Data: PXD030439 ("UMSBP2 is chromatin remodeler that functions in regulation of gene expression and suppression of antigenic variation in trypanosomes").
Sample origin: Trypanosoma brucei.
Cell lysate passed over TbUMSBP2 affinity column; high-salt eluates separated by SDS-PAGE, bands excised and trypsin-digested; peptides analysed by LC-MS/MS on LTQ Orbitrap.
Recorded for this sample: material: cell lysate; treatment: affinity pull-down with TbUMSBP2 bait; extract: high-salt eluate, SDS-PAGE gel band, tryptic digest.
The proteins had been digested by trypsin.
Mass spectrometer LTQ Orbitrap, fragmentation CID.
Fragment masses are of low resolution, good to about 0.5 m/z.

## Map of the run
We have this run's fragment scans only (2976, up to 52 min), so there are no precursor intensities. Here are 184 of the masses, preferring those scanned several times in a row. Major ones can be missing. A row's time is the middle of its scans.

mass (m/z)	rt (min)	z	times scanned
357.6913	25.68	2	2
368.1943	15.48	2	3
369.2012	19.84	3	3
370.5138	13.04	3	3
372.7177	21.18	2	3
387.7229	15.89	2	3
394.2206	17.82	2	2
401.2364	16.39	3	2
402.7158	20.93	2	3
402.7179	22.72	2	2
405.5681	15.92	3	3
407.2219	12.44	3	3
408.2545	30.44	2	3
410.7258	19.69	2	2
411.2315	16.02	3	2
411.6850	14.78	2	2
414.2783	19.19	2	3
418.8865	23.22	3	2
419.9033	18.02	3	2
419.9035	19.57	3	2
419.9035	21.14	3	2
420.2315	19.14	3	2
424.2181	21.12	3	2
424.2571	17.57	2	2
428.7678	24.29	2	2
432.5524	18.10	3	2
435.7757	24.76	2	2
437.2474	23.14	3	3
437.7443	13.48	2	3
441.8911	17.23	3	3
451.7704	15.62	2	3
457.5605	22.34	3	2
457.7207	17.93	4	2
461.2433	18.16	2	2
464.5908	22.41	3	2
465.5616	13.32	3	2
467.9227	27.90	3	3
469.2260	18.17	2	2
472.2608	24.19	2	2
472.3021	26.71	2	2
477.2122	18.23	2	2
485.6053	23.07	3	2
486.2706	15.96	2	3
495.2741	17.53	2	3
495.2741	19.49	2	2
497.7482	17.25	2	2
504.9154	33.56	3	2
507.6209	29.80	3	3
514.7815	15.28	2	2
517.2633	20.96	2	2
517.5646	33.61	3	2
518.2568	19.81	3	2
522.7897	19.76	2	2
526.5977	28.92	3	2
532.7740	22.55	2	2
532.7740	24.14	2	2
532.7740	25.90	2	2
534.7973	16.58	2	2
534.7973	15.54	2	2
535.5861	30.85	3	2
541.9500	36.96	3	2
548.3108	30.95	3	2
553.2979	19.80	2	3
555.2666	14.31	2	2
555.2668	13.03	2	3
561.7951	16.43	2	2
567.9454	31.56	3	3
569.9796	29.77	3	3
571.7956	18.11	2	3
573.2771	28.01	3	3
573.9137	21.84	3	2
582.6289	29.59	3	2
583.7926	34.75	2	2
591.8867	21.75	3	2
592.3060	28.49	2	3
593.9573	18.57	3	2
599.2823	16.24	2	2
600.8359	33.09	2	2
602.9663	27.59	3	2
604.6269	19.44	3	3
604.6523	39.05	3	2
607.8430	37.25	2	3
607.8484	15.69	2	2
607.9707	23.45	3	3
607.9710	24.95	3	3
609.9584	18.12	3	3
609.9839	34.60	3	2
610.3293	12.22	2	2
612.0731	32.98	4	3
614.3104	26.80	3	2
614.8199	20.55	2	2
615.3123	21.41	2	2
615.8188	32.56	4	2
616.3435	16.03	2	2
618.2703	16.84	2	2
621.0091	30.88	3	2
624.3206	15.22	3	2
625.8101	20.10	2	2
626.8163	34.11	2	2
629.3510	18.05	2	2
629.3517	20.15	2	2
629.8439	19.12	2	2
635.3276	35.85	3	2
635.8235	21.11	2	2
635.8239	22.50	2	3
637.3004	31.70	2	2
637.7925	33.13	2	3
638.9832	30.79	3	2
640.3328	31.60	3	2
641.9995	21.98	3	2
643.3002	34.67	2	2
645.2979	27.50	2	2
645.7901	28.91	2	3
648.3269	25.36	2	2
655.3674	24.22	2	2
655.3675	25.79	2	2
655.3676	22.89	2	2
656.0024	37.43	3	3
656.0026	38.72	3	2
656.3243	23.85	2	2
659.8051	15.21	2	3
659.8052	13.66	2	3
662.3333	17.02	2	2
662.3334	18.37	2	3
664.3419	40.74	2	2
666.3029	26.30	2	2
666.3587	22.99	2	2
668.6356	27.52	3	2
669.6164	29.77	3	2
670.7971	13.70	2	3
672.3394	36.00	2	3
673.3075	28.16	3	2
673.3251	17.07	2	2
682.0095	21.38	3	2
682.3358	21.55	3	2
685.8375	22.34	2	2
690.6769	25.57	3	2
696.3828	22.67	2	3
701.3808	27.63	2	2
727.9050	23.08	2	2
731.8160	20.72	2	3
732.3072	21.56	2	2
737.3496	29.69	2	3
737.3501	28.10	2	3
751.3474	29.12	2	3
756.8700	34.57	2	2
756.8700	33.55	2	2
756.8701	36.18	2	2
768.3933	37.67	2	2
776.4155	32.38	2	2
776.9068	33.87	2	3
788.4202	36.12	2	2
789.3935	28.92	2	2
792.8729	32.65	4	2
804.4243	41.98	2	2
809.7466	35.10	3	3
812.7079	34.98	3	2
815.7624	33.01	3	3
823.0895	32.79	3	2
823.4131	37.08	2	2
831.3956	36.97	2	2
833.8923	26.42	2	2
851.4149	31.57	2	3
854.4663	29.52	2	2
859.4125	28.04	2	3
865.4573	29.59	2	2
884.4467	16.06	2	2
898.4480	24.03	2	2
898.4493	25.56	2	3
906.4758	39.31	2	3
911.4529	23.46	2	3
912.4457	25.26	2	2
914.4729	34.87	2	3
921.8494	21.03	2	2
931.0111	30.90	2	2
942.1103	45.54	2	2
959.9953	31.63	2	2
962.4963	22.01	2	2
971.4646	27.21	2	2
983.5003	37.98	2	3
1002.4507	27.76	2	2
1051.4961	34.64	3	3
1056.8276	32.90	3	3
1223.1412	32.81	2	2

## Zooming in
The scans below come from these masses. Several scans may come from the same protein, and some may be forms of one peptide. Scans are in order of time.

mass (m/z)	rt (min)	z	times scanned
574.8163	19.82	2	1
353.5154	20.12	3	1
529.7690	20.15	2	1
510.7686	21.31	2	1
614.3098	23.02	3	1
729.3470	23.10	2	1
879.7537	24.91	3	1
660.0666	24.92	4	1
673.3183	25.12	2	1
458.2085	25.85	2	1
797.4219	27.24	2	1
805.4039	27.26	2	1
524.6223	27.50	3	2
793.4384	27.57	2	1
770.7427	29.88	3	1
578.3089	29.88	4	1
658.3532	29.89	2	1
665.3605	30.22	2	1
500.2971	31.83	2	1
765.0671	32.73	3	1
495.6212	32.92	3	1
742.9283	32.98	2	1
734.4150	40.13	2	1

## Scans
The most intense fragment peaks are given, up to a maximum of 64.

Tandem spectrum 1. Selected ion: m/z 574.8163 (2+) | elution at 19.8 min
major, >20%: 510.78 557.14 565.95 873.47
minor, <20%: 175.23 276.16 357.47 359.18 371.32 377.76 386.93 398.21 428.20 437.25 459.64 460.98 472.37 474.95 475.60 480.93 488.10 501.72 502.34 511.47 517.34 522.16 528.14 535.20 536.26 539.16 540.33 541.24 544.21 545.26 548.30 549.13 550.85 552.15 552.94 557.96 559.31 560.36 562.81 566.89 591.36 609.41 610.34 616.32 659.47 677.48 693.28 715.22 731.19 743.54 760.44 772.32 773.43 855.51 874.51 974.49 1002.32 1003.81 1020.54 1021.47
Peak assignments: 175.23 = y1 +R | 371.32 = y3 +PV | 472.37 = y4 +T | 609.41 = y5 +H | 873.47 = y7 +TY | 437.25 = y7^2 | 1020.54 = y8 +F | 510.78 = y8^2 | 276.16 = b2 +KF | 540.33 = b4 +TY | 677.48 = b5 +H | 974.49 = b8 +TPV | 591.36 = y5-H2O | 855.51 = y7-H2O | 359.18 = b3-H2O | 760.44 = b6-H2O | 565.95 = p-H2O^2 | 541.24 = b4 M+1 | 610.34 = y5 M+1 | 874.51 = y7 M+1 | 1021.47 = y8 M+1
Match: KFTYHTPVR 99%

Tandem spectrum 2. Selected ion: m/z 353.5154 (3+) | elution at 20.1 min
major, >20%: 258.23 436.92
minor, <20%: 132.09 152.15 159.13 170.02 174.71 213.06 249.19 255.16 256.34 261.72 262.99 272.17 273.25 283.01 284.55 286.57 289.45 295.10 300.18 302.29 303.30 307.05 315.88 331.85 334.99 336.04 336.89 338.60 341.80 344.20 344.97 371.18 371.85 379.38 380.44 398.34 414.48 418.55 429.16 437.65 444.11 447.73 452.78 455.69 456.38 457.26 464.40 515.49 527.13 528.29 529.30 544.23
Peak assignments: 258.23 = y4^2 | 315.88 = y5^2 +D | 380.44 = y6^2 +E | 436.92 = y7^2 +I | 300.18 = b2 +WI | 544.23 = b4 +ED | 371.18 = y6-H2O^2 | 272.17 = a2
Match: WIEDPDKR 99%

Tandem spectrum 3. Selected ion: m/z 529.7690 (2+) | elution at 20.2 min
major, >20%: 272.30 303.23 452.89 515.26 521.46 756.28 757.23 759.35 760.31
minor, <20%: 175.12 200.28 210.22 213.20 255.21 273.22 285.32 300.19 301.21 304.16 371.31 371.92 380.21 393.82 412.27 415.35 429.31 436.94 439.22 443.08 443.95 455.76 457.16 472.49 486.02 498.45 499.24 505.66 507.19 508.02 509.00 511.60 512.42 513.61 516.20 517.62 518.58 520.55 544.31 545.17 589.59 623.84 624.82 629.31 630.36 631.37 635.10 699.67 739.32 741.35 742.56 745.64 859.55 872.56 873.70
Peak assignments: 175.12 = y1 +R | 303.23 = y2 +K | 515.26 = y4 +PD | 630.36 = y5 +D | 759.35 = y6 +E | 300.19 = b2 +WI | 429.31 = b3 +E | 544.31 = b4 +D | 756.28 = b6 +PD | 741.35 = y6-H2O | 272.30 = a2 | 520.55 = p-H2O^2 | 516.20 = y4 M+1 | 545.17 = b4 M+1 | 631.37 = y5 M+1 | 757.23 = b6 M+1 | 760.31 = y6 M+1
Match: WIEDPDKR 99%

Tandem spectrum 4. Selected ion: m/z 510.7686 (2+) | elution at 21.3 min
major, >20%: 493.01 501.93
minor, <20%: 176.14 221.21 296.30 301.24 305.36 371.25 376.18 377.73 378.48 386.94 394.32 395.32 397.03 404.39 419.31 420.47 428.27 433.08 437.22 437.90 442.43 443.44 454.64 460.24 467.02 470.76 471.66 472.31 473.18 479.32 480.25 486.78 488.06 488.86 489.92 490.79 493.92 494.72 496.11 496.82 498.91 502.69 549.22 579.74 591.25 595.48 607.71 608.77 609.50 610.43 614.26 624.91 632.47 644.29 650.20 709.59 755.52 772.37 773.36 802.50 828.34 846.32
Relative to scan 1, this peptide measures about 128.10 Da lighter. Recurring here: scan 1's y3, y4, y5 and y7^2. Moved by the same mass: scan 1's b5 to 549.22 (b4 here).
Peak assignments: 371.25 = y3 +PVR | 472.31 = y4 +T | 609.50 = y5 +H | 772.37 = y6 +Y | 386.94 = y6^2 | 437.22 = y7^2 +T | 549.22 = b4 | 591.25 = y5-H2O | 377.73 = y6-H2O^2 | 501.93 = p-H2O^2 | 473.18 = y4 M+1 | 773.36 = y6 M+1
Match: FTYHTPVR 95%

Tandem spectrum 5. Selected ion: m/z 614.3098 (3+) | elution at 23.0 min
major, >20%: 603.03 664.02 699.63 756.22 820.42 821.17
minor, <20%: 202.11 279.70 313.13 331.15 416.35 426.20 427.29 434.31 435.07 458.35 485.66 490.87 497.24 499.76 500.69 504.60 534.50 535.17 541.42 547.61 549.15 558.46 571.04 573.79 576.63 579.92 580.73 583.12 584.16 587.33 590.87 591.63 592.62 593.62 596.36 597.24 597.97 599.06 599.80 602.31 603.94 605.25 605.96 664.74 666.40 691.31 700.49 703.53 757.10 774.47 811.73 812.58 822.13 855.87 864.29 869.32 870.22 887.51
Peak assignments: 558.46 = y4 | 490.87 = y8^2 | 534.50 = y9^2 +S | 584.16 = y10^2 +V | 664.02 = y11^2 +C[Carbamidomethyl] | 699.63 = y12^2 +A | 756.22 = y13^2 +L | 820.42 = y14^2 +E | 202.11 = b2 +NS | 331.15 = b3 +E | 774.47 = b7 | 576.63 = y15^3 or b11-NH3^2
Match: NSELAC[Carbamidomethyl]VSIHGDRVQR 99%

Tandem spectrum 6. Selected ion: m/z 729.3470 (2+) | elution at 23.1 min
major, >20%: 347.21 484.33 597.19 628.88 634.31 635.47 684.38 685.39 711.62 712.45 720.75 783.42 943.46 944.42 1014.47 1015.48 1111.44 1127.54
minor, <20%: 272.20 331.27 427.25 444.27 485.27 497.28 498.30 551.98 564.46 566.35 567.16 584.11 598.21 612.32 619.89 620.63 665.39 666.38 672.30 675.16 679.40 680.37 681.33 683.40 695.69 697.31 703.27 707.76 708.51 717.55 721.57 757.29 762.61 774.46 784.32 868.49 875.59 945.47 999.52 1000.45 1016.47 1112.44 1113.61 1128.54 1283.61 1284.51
Relative to scan 5, this peptide measures about 383.23 Da lighter. Recurring here: that scan's b3 and b7. Shifted by that mass, divided by the ion's charge: that scan's y13^2 to 564.46 (y10^2 here), y14^2 to 628.88 (y11^2 here).
Peak assignments: 347.21 = y3 +GDR | 484.33 = y4 +H | 597.19 = y5 +I | 684.38 = y6 +S | 783.42 = y7 +V | 943.46 = y8 +C[Carbamidomethyl] | 1014.47 = y9 +A | 1127.54 = y10 +L | 564.46 = y10^2 | 628.88 = y11^2 +E | 672.30 = y12^2 +S | 331.27 = b3 +NSE | 444.27 = b4 +L | 675.16 = b6 +AC[Carbamidomethyl] | 774.46 = b7 +V | 1111.44 = b10 +SIH | 1283.61 = b12 +GD | 272.20 = y2-H2O | 619.89 = y11-H2O^2 | 427.25 = b4-NH3 | 497.28 = b5-H2O | 498.30 = b5-NH3 | 757.29 = b7-NH3 | 720.75 = p-H2O^2 | 485.27 = y4 M+1 | 598.21 = y5 M+1 | 685.39 = y6 M+1 | 784.32 = y7 M+1 | 944.42 = y8 M+1 | 1015.48 = y9 M+1 | 1112.44 = b10 M+1 | 1128.54 = y10 M+1 | 1284.51 = b12 M+1
Match: NSELAC[Carbamidomethyl]VSIHGDR 99%

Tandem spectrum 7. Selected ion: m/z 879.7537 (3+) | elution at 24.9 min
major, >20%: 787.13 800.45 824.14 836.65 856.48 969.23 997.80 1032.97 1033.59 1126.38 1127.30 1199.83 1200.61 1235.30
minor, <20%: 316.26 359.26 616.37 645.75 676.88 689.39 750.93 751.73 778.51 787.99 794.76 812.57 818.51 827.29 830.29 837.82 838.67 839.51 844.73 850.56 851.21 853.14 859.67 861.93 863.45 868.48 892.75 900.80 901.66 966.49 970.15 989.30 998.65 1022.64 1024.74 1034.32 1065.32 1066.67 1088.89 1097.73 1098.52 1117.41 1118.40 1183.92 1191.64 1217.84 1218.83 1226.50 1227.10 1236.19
Peak assignments: 676.88 = y11^2 | 787.13 = y13^2 +GY | 836.65 = y14^2 +V | 969.23 = y16^2 +HQ | 997.80 = y17^2 +G | 1032.97 = y18^2 +A | 1097.73 = y19^2 +E | 1126.38 = y20^2 +G | 1199.83 = y21^2 +F | 800.45 = y21^3 | 1235.30 = y22^2 +A | 824.14 = y22^3 | 856.48 = y23^3 +P | 966.49 = b10
Match: APAFGEAGHQVGYNNYGGYQQRPR 99%

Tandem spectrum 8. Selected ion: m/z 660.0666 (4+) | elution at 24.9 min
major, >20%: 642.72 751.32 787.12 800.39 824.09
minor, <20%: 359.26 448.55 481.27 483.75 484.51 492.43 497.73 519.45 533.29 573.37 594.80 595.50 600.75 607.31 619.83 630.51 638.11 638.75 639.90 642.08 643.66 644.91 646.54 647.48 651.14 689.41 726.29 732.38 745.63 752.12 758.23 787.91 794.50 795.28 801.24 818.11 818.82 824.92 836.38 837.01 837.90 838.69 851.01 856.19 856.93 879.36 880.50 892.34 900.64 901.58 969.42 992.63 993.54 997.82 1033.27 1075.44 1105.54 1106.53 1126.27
Same neutral mass as scan 7, in a different charge state and at about the same time. The peaks in common include that scan's y13^2, y14^2, y20^2, y21^3 and y22^3.
Peak assignments: 787.12 = y13^2 | 836.38 = y14^2 +V | 900.64 = y15^2 +Q | 1126.27 = y20^2 | 751.32 = y20^3 | 800.39 = y21^3 +F | 824.09 = y22^3 +A
Match: APAFGEAGHQVGYNNYGGYQQRPR 99%

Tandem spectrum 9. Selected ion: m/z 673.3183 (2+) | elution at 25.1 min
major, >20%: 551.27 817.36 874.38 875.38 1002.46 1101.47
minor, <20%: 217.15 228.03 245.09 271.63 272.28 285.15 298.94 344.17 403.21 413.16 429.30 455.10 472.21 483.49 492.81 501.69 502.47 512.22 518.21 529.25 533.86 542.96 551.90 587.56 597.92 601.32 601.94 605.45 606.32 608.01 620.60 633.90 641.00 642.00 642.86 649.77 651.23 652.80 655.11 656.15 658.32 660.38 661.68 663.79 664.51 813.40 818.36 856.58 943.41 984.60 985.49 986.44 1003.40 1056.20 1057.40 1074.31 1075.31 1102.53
Peak assignments: 272.28 = y2 +PR | 403.21 = y3 +M | 518.21 = y4 +D | 817.36 = y7 +PDS | 874.38 = y8 +G | 1002.46 = y9 +Q | 501.69 = y9^2 | 1101.47 = y10 +V | 551.27 = y10^2 | 245.09 = b2 +MI | 344.17 = b3 +V | 472.21 = b4 +Q | 529.25 = b5 +G | 943.41 = b9 | 1074.31 = b10 +M | 985.49 = y9-NH3 | 492.81 = y9-H2O^2 | 512.22 = b5-NH3 | 1057.40 = b10-NH3 | 217.15 = a2 | 818.36 = y7 M+1 | 875.38 = y8 M+1 | 986.44 = y9-NH3 M+1 | 1003.40 = y9 M+1 | 1075.31 = b10 M+1 | 1102.53 = y10 M+1
Match: MIVQGPDSDMPR 99%

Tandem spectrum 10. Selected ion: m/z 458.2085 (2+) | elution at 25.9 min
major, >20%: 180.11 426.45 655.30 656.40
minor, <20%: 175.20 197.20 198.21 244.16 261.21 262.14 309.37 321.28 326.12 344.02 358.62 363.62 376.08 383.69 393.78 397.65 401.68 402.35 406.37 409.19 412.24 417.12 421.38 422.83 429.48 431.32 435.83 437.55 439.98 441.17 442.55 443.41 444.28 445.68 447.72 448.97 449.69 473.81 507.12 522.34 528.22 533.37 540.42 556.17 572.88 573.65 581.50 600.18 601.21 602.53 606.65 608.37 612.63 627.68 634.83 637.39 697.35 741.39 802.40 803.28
Peak assignments: 409.19 = y3 +FSR | 540.42 = y4 +M | 655.30 = y5 +D | 802.40 = y6 +M[Oxidation] | 401.68 = y6^2 | 261.21 = b2 +LM[Oxidation] | 376.08 = b3 +D | 507.12 = b4 +M | 448.97 = p-H2O^2 | 656.40 = y5 M+1 | 803.28 = y6 M+1
Match: LM[Oxidation]DMFSR 99%

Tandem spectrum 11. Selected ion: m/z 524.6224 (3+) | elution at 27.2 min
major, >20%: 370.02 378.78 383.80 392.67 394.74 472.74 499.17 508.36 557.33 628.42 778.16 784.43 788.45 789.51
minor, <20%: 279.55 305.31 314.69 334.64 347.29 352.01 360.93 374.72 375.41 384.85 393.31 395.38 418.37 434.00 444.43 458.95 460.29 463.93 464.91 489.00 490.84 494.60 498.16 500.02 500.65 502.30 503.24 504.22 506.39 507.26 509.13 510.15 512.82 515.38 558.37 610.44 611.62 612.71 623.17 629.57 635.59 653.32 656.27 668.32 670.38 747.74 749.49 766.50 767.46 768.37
Peak assignments: 347.29 = y3 +LSK | 460.29 = y4 +I | 557.33 = y5 +P | 628.42 = y6 +A | 788.45 = y7 +C[Carbamidomethyl] | 394.74 = y7^2 | 444.43 = y8^2 +V | 784.43 = b7 | 392.67 = b7^2 | 508.36 = b9^2 +C[Carbamidomethyl]A | 610.44 = y6-H2O | 668.32 = b6-NH3 | 383.80 = b7-H2O^2 | 463.93 = b8-H2O^2 or y9-H2O^2 | 472.74 = y9^2 or b8^2 | 558.37 = y5 M+1 | 629.57 = y6 M+1 | 789.51 = y7 M+1
Match: QKELEGVC[Carbamidomethyl]APILSK 99%

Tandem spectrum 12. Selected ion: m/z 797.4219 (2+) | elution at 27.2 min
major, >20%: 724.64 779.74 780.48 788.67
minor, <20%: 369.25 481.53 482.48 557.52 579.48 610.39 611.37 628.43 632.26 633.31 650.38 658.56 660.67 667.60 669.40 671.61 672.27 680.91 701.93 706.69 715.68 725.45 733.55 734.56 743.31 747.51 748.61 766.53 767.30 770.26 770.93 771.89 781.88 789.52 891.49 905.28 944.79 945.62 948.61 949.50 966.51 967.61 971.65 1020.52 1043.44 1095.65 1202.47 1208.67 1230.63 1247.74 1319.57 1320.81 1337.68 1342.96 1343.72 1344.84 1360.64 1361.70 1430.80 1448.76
Peak assignments: 628.43 = y6 | 1095.65 = y10 | 1208.67 = y11 +L | 1337.68 = y12 +E | 669.40 = y12^2 | 733.55 = y13^2 +K | 650.38 = b5 | 966.51 = b8 +GVC[Carbamidomethyl] | 610.39 = y6-H2O | 369.25 = b3-NH3 | 948.61 = b8-H2O | 1020.52 = b9-NH3 | 1230.63 = b11-NH3 | 1343.72 = b12-NH3 | 1430.80 = b13-NH3 | 715.68 = b13-H2O^2 | 672.27 = b12-H2O^2 or b12-NH3^2 | 724.64 = b13^2 or y13-H2O^2 | 788.67 = p-H2O^2 | 967.61 = b8 M+1 | 1344.84 = b12-NH3 M+1
Match: QKELEGVC[Carbamidomethyl]APILSK, carrying a sodium ion in place of a proton (+21.982 Da) at an undetermined site 90%

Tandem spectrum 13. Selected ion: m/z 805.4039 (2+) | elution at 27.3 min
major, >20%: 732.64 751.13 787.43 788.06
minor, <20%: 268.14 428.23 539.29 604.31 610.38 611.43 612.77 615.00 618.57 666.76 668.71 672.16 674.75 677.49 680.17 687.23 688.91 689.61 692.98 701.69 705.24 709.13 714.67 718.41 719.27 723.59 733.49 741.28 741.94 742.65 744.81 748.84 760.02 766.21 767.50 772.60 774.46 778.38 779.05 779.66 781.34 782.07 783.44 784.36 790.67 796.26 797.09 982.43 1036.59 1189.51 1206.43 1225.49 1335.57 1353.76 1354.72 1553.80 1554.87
Compared with scan 12, the neutral mass is about 15.96 Da heavier. Moved by the same mass, divided by the ion's charge: scan 12's b8 to 982.43, y12 to 1353.76, y12^2 to 677.49.
Peak assignments: 1353.76 = y12 | 677.49 = y12^2 | 982.43 = b8 | 688.91 = b12^2 | 732.64 = b13^2 or y13-H2O^2 | 796.26 = p-H2O^2 | 1354.72 = y12 M+1
Match: QKELEGVC[Carbamidomethyl]APILSK with a calcium ion in place of two protons (+37.947 Da) (unlocalised) 90%

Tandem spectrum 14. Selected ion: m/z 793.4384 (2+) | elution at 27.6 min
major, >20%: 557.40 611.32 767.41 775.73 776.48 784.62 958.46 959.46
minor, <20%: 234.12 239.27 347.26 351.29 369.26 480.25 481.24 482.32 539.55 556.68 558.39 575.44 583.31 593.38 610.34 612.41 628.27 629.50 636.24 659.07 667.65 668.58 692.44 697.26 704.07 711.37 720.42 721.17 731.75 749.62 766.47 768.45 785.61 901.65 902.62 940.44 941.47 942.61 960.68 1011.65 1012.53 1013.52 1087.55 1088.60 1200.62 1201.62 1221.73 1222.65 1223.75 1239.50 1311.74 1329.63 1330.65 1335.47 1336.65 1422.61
Relative to scan 12, the neutral mass is about 7.97 Da lighter. Moved by the same mass: that scan's y10 to 1087.55, y11 to 1200.62, y12 to 1329.63.
Peak assignments: 234.12 = y2 +SK | 347.26 = y3 +L | 557.40 = y5 +PI | 958.46 = y9 | 1087.55 = y10 +E | 1200.62 = y11 +L | 1329.63 = y12 +E | 1239.50 = b11 | 1311.74 = y12-H2O | 369.26 = b3-NH3 | 482.32 = b4-NH3 | 766.47 = b7-H2O | 767.41 = b7-NH3 | 1012.53 = b9-NH3 | 1221.73 = b11-H2O | 1222.65 = b11-NH3 | 1422.61 = b13-NH3 | 610.34 = y6-H2O or b5-H2O | 611.32 = b5-NH3 or y6-NH3 | 628.27 = b5 or y6 | 941.47 = y9-NH3 or b8-NH3 | 784.62 = p-H2O^2 | 558.39 = y5 M+1 | 768.45 = b7-NH3 M+1 | 959.46 = y9 M+1 | 1013.52 = b9-NH3 M+1 | 1088.60 = y10 M+1 | 1223.75 = b11-NH3 M+1 | 1330.65 = y12 M+1
Match: QKELEGVC[Propionamide]APILSK 65%

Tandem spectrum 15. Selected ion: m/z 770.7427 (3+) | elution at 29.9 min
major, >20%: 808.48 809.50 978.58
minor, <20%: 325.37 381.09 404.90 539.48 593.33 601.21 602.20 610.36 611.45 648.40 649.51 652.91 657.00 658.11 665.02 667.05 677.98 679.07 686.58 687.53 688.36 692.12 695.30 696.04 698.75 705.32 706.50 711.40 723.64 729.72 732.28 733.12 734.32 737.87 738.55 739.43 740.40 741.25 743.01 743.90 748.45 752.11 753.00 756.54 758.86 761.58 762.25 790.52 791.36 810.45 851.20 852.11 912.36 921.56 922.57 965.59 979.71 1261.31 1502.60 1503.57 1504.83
Peak assignments: 711.40 = y6 | 808.48 = y7 +P | 921.56 = y8 +I | 978.58 = y9 +G | 965.59 = y18^2 | 381.09 = b3 +C[Carbamidomethyl]GY | 667.05 = b12^2 | 695.30 = b13^2 +G | 686.58 = b13-H2O^2 | 404.90 = b7^2 or y7^2 | 752.11 = y14^2 or b14^2 | 851.20 = y16^2 or b16^2 | 809.50 = y7 M+1 | 979.71 = y9 M+1
Match: C[Carbamidomethyl]GYTKPTPVQSLGIPTALNHR 90%

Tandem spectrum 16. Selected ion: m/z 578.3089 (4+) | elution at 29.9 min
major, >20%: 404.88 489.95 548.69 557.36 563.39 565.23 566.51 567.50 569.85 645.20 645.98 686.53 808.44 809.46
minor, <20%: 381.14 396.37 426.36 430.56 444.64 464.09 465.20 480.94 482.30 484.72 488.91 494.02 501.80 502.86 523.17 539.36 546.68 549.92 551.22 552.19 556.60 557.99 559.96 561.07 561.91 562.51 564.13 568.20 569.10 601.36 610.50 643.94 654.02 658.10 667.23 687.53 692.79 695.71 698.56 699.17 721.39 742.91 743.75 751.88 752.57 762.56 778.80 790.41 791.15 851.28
Same neutral mass as scan 15, in a different charge state and at about the same time. Shared peaks include scan 15's b3, b12^2 and b13^2.
Peak assignments: 426.36 = y3 +NHR | 539.36 = y4 +L | 546.68 = y10^2 | 654.02 = y12^2 +QS | 381.14 = b3 +C[Carbamidomethyl]GY | 482.30 = b4 +T | 667.23 = b12^2 | 695.71 = b13^2 +G | 645.20 = y12-H2O^2 | 404.88 = b7^2 or y7^2 | 808.44 = y7 or b7 | 851.28 = y16^2 or b16^2
Match: C[Carbamidomethyl]GYTKPTPVQSLGIPTALNHR 99%

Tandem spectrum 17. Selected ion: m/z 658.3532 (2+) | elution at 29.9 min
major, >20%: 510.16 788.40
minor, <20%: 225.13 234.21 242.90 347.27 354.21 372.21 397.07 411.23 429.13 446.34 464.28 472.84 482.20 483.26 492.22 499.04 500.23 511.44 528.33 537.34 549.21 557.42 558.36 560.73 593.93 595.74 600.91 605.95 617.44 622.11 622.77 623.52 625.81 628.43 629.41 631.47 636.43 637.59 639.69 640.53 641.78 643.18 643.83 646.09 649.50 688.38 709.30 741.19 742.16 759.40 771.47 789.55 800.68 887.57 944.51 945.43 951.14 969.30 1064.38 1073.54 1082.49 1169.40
Against scan 11, this peptide measures about 256.15 Da lighter. The peaks in common include scan 11's y3, y5, y6 and y7. Moved by the same mass: that scan's b7 to 528.33 (b5 here).
Peak assignments: 234.21 = y2 +SK | 347.27 = y3 +L | 557.42 = y5 +PI | 628.43 = y6 +A | 788.40 = y7 +C[Carbamidomethyl] | 887.57 = y8 +V | 944.51 = y9 +G | 472.84 = y9^2 | 1073.54 = y10 +E | 537.34 = y10^2 | 528.33 = b5 | 688.38 = b6 +C[Carbamidomethyl] | 759.40 = b7 +A | 1082.49 = b10 +PIL | 225.13 = b2-H2O | 354.21 = b3-H2O | 411.23 = b4-H2O | 510.16 = b5-H2O | 500.23 = a5 | 558.36 = y5 M+1 | 629.41 = y6 M+1 | 789.55 = y7 M+1 | 945.43 = y9 M+1
Match: ELEGVC[Carbamidomethyl]APILSK 99%

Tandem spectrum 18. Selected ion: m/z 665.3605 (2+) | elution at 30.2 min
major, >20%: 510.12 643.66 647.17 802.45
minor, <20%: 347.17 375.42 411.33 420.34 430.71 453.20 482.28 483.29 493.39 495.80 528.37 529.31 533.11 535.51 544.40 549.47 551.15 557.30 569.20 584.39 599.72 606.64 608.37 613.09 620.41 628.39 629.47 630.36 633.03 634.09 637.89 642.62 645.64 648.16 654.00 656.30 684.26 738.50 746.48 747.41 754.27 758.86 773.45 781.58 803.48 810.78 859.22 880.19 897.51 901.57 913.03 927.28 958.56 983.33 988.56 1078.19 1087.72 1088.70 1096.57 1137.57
Relative to scan 17, the neutral mass is about 14.01 Da heavier. The peaks in common include that scan's b5, y3, y5 and y6. Shifted by that mass: that scan's b7 to 773.45, b10 to 1096.57, y7 to 802.45, y8 to 901.57, y9 to 958.56.
Peak assignments: 347.17 = y3 +LSK | 557.30 = y5 +PI | 628.39 = y6 +A | 802.45 = y7 +C[Propionamide] | 901.57 = y8 +V | 958.56 = y9 +G | 1087.72 = y10 +E | 544.40 = y10^2 | 528.37 = b5 | 773.45 = b7 +C[Propionamide]A | 1096.57 = b10 +PIL | 510.12 = b5-H2O | 684.26 = b6-H2O | 656.30 = p-H2O^2 | 529.31 = b5 M+1 | 629.47 = y6 M+1 | 803.48 = y7 M+1 | 1088.70 = y10 M+1
Match: ELEGVC[Propionamide]APILSK 90%

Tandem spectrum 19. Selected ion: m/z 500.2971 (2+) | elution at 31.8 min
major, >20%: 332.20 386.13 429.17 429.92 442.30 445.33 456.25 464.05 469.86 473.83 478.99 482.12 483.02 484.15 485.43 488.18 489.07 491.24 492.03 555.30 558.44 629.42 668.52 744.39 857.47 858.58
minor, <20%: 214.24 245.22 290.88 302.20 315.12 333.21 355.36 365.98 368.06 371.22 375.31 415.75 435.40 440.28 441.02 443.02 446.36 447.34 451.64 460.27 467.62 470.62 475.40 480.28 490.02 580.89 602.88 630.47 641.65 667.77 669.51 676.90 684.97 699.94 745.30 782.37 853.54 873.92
Peak assignments: 332.20 = y3 +NAK | 445.33 = y4 +L | 558.44 = y5 +L | 629.42 = y6 +A | 744.39 = y7 +D | 857.47 = y8 +L | 371.22 = b4 | 442.30 = b5 +A | 555.30 = b6 +L | 668.52 = b7 +L | 782.37 = b8 +N | 853.54 = b9 +A | 491.24 = p-H2O^2 | 446.36 = y4 M+1 | 630.47 = y6 M+1 | 669.51 = b7 M+1 | 745.30 = y7 M+1
Match: AALDALLNAK 99%

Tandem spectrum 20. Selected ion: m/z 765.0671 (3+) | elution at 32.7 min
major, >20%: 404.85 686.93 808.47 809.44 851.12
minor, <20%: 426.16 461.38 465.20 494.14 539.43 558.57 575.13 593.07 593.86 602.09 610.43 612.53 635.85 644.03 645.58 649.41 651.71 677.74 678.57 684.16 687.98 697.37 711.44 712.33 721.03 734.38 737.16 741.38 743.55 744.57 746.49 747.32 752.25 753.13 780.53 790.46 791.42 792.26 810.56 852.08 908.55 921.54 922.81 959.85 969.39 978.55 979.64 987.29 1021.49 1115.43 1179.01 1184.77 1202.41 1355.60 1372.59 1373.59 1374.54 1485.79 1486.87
Against scan 15, the neutral mass is about 17.03 Da lighter. Shared peaks include that scan's y6, y7, y8 and y9. Shifted by that mass, divided by the ion's charge: scan 15's b13^2 to 686.93.
Peak assignments: 426.16 = y3 +NHR | 539.43 = y4 +L | 610.43 = y5 +A | 711.44 = y6 +T | 808.47 = y7 +P | 404.85 = y7^2 | 921.54 = y8 +I | 461.38 = y8^2 | 978.55 = y9 +G | 851.12 = y16^2 | 465.20 = b4 | 1372.59 = b13 | 686.93 = b13^2 | 1485.79 = b14 +I | 790.46 = y7-H2O | 593.07 = b11-H2O^2 | 649.41 = b12-H2O^2 | 712.33 = y6 M+1 | 809.44 = y7 M+1 | 979.64 = y9 M+1 | 1373.59 = b13 M+1 | 1486.87 = b14 M+1
Match: C[Pyro-carbamidomethyl]GYTKPTPVQSLGIPTALNHR 70%

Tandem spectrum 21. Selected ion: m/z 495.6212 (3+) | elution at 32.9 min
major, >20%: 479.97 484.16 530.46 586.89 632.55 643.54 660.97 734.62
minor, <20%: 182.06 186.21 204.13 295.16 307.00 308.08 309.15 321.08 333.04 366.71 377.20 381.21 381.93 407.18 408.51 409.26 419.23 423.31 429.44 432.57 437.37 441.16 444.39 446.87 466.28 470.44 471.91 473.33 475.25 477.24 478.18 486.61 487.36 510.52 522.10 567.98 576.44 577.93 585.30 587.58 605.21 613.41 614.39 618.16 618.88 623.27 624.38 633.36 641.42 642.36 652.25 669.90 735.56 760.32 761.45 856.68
Peak assignments: 204.13 = y2 +GK | 333.04 = y3 +E | 366.71 = y6^2 +REN | 423.31 = y7^2 +L | 479.97 = y8^2 +L | 530.46 = y9^2 +T | 586.89 = y10^2 +L | 643.54 = y11^2 +L | 567.98 = b10-H2O^2 | 632.55 = b11-H2O^2 | 660.97 = b12-H2O^2
Match: QALLTLLRENEGK 99%

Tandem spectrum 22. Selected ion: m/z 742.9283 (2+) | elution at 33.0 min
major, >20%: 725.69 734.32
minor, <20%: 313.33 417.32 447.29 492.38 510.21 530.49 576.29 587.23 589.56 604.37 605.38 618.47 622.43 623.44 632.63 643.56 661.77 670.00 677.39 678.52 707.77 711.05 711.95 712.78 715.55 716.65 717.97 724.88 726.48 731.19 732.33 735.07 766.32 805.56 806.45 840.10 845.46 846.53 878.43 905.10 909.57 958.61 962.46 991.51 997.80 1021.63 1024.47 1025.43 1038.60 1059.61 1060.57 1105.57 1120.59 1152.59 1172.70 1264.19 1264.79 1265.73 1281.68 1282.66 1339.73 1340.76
Peak assignments: 447.29 = y4 | 576.29 = y5 +E | 732.33 = y6 +R | 845.46 = y7 +L | 958.61 = y8 +L | 1059.61 = y9 +T | 530.49 = y9^2 | 1172.70 = y10 +L | 643.56 = y11^2 +L | 313.33 = b3 +QAL | 909.57 = b8 | 1038.60 = b9 +E | 1152.59 = b10 +N | 1281.68 = b11 +E | 1339.73 = y12-NH3 | 622.43 = b6-H2O | 1021.63 = b9-NH3 | 1264.79 = b11-NH3 | 670.00 = b12^2 or y12-H2O^2 | 734.32 = p-H2O^2 | 846.53 = y7 M+1 | 1060.57 = y9 M+1 | 1265.73 = b11-NH3 M+1 | 1282.66 = b11 M+1 | 1340.76 = y12-NH3 M+1
Match: QALLTLLRENEGK 99%

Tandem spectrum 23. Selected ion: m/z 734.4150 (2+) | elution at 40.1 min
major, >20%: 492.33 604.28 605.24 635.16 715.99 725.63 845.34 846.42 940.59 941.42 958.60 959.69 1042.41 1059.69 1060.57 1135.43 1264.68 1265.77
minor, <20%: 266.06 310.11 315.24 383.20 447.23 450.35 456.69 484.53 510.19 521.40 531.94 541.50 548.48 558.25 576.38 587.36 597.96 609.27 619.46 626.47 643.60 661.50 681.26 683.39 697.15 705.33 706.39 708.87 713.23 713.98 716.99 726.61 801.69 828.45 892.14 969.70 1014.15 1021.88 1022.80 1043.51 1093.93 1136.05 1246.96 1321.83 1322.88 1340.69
Relative to scan 22, the neutral mass is about 17.03 Da lighter. Recurring here: that scan's y4, y5, y7, y8, y9 and y11^2. Shifted by that mass: that scan's b10 to 1135.43, b11 to 1264.68.
Peak assignments: 447.23 = y4 | 576.38 = y5 +E | 845.34 = y7 +LR | 958.60 = y8 +L | 1059.69 = y9 +T | 643.60 = y11^2 +LL | 510.19 = b5 | 1135.43 = b10 | 1264.68 = b11 +E | 1321.83 = b12 +G | 661.50 = b12^2 | 315.24 = y3-H2O | 558.25 = y5-H2O | 828.45 = y7-NH3 | 940.59 = y8-H2O | 941.42 = y8-NH3 | 492.33 = b5-H2O | 605.24 = b6-H2O | 725.63 = p-H2O^2 | 959.69 = y8 M+1 | 1060.57 = y9 M+1 | 1265.77 = b11 M+1 | 1322.88 = b12 M+1
Match: [Gln->pyro-Glu]-QALLTLLRENEGK 99%

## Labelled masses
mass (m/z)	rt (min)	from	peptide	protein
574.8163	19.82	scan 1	KFTYHTPVR	Probable eukaryotic initiation factor 4A (Q388E8)
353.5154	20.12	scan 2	WIEDPDKR	Probable eukaryotic initiation factor 4A (Q388E8)
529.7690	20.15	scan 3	WIEDPDKR	Probable eukaryotic initiation factor 4A (Q388E8)
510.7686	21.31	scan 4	FTYHTPVR	Probable eukaryotic initiation factor 4A (Q388E8)
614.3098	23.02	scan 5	NSELAC[Carbamidomethyl]VSIHGDRVQR	Probable eukaryotic initiation factor 4A (Q388E8)
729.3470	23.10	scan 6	NSELAC[Carbamidomethyl]VSIHGDR	Probable eukaryotic initiation factor 4A (Q388E8)
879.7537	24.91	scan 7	APAFGEAGHQVGYNNYGGYQQRPR	Probable eukaryotic initiation factor 4A (Q388E8)
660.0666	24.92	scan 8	APAFGEAGHQVGYNNYGGYQQRPR	Probable eukaryotic initiation factor 4A (Q388E8)
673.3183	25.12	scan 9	MIVQGPDSDMPR	Probable eukaryotic initiation factor 4A (Q388E8)
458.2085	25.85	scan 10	LM[Oxidation]DMFSR	Probable eukaryotic initiation factor 4A (Q388E8)
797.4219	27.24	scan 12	QKELEGVC[Carbamidomethyl]APILSK + a sodium ion in place of a proton (+21.982 Da) (site open)	Heat shock 70 kDa protein 4 (P11145)
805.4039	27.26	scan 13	QKELEGVC[Carbamidomethyl]APILSK and a calcium ion in place of two protons (+37.947 Da), position not fixed by the fragments	Heat shock 70 kDa protein 4 (P11145)
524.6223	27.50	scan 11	QKELEGVC[Carbamidomethyl]APILSK	Heat shock 70 kDa protein 4 (P11145)
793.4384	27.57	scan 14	QKELEGVC[Propionamide]APILSK (uncertain)	Heat shock 70 kDa protein 4 (P11145), if the peptide is right
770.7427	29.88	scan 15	C[Carbamidomethyl]GYTKPTPVQSLGIPTALNHR	Probable eukaryotic initiation factor 4A (Q388E8)
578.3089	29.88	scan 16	C[Carbamidomethyl]GYTKPTPVQSLGIPTALNHR	Probable eukaryotic initiation factor 4A (Q388E8)
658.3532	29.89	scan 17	ELEGVC[Carbamidomethyl]APILSK	Heat shock 70 kDa protein 4 (P11145)
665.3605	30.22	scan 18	ELEGVC[Propionamide]APILSK	Heat shock 70 kDa protein 4 (P11145)
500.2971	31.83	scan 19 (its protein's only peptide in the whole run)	AALDALLNAK	Tb08.29O9.260 (rests on one peptide)
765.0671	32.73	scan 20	C[Pyro-carbamidomethyl]GYTKPTPVQSLGIPTALNHR (uncertain)	Probable eukaryotic initiation factor 4A (Q388E8), if the peptide is right
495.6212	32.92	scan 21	QALLTLLRENEGK	Probable eukaryotic initiation factor 4A (Q388E8)
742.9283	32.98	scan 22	QALLTLLRENEGK	Probable eukaryotic initiation factor 4A (Q388E8)
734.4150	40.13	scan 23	[Gln->pyro-Glu]-QALLTLLRENEGK	Probable eukaryotic initiation factor 4A (Q388E8)

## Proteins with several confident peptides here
- Scans 1, 2, 3, 4, 5, 6, 7, 8, 9, 10, 15, 16, 21, 22 and 23: 10 peptides of Probable eukaryotic initiation factor 4A (Tb10.61.2130, Q388E8). These scans cover residues 66-89, 175-195, 258-266, 297-303, 333-344, 393-413 and 434-449 of its 660 residues. Scan 20 may belong here too.
- Scans 11, 12, 13, 17 and 18: 2 peptides of Heat shock 70 kDa protein 4 (P11145). These scans cover residues 599-612 of its 661 residues. Scan 14 may belong here too.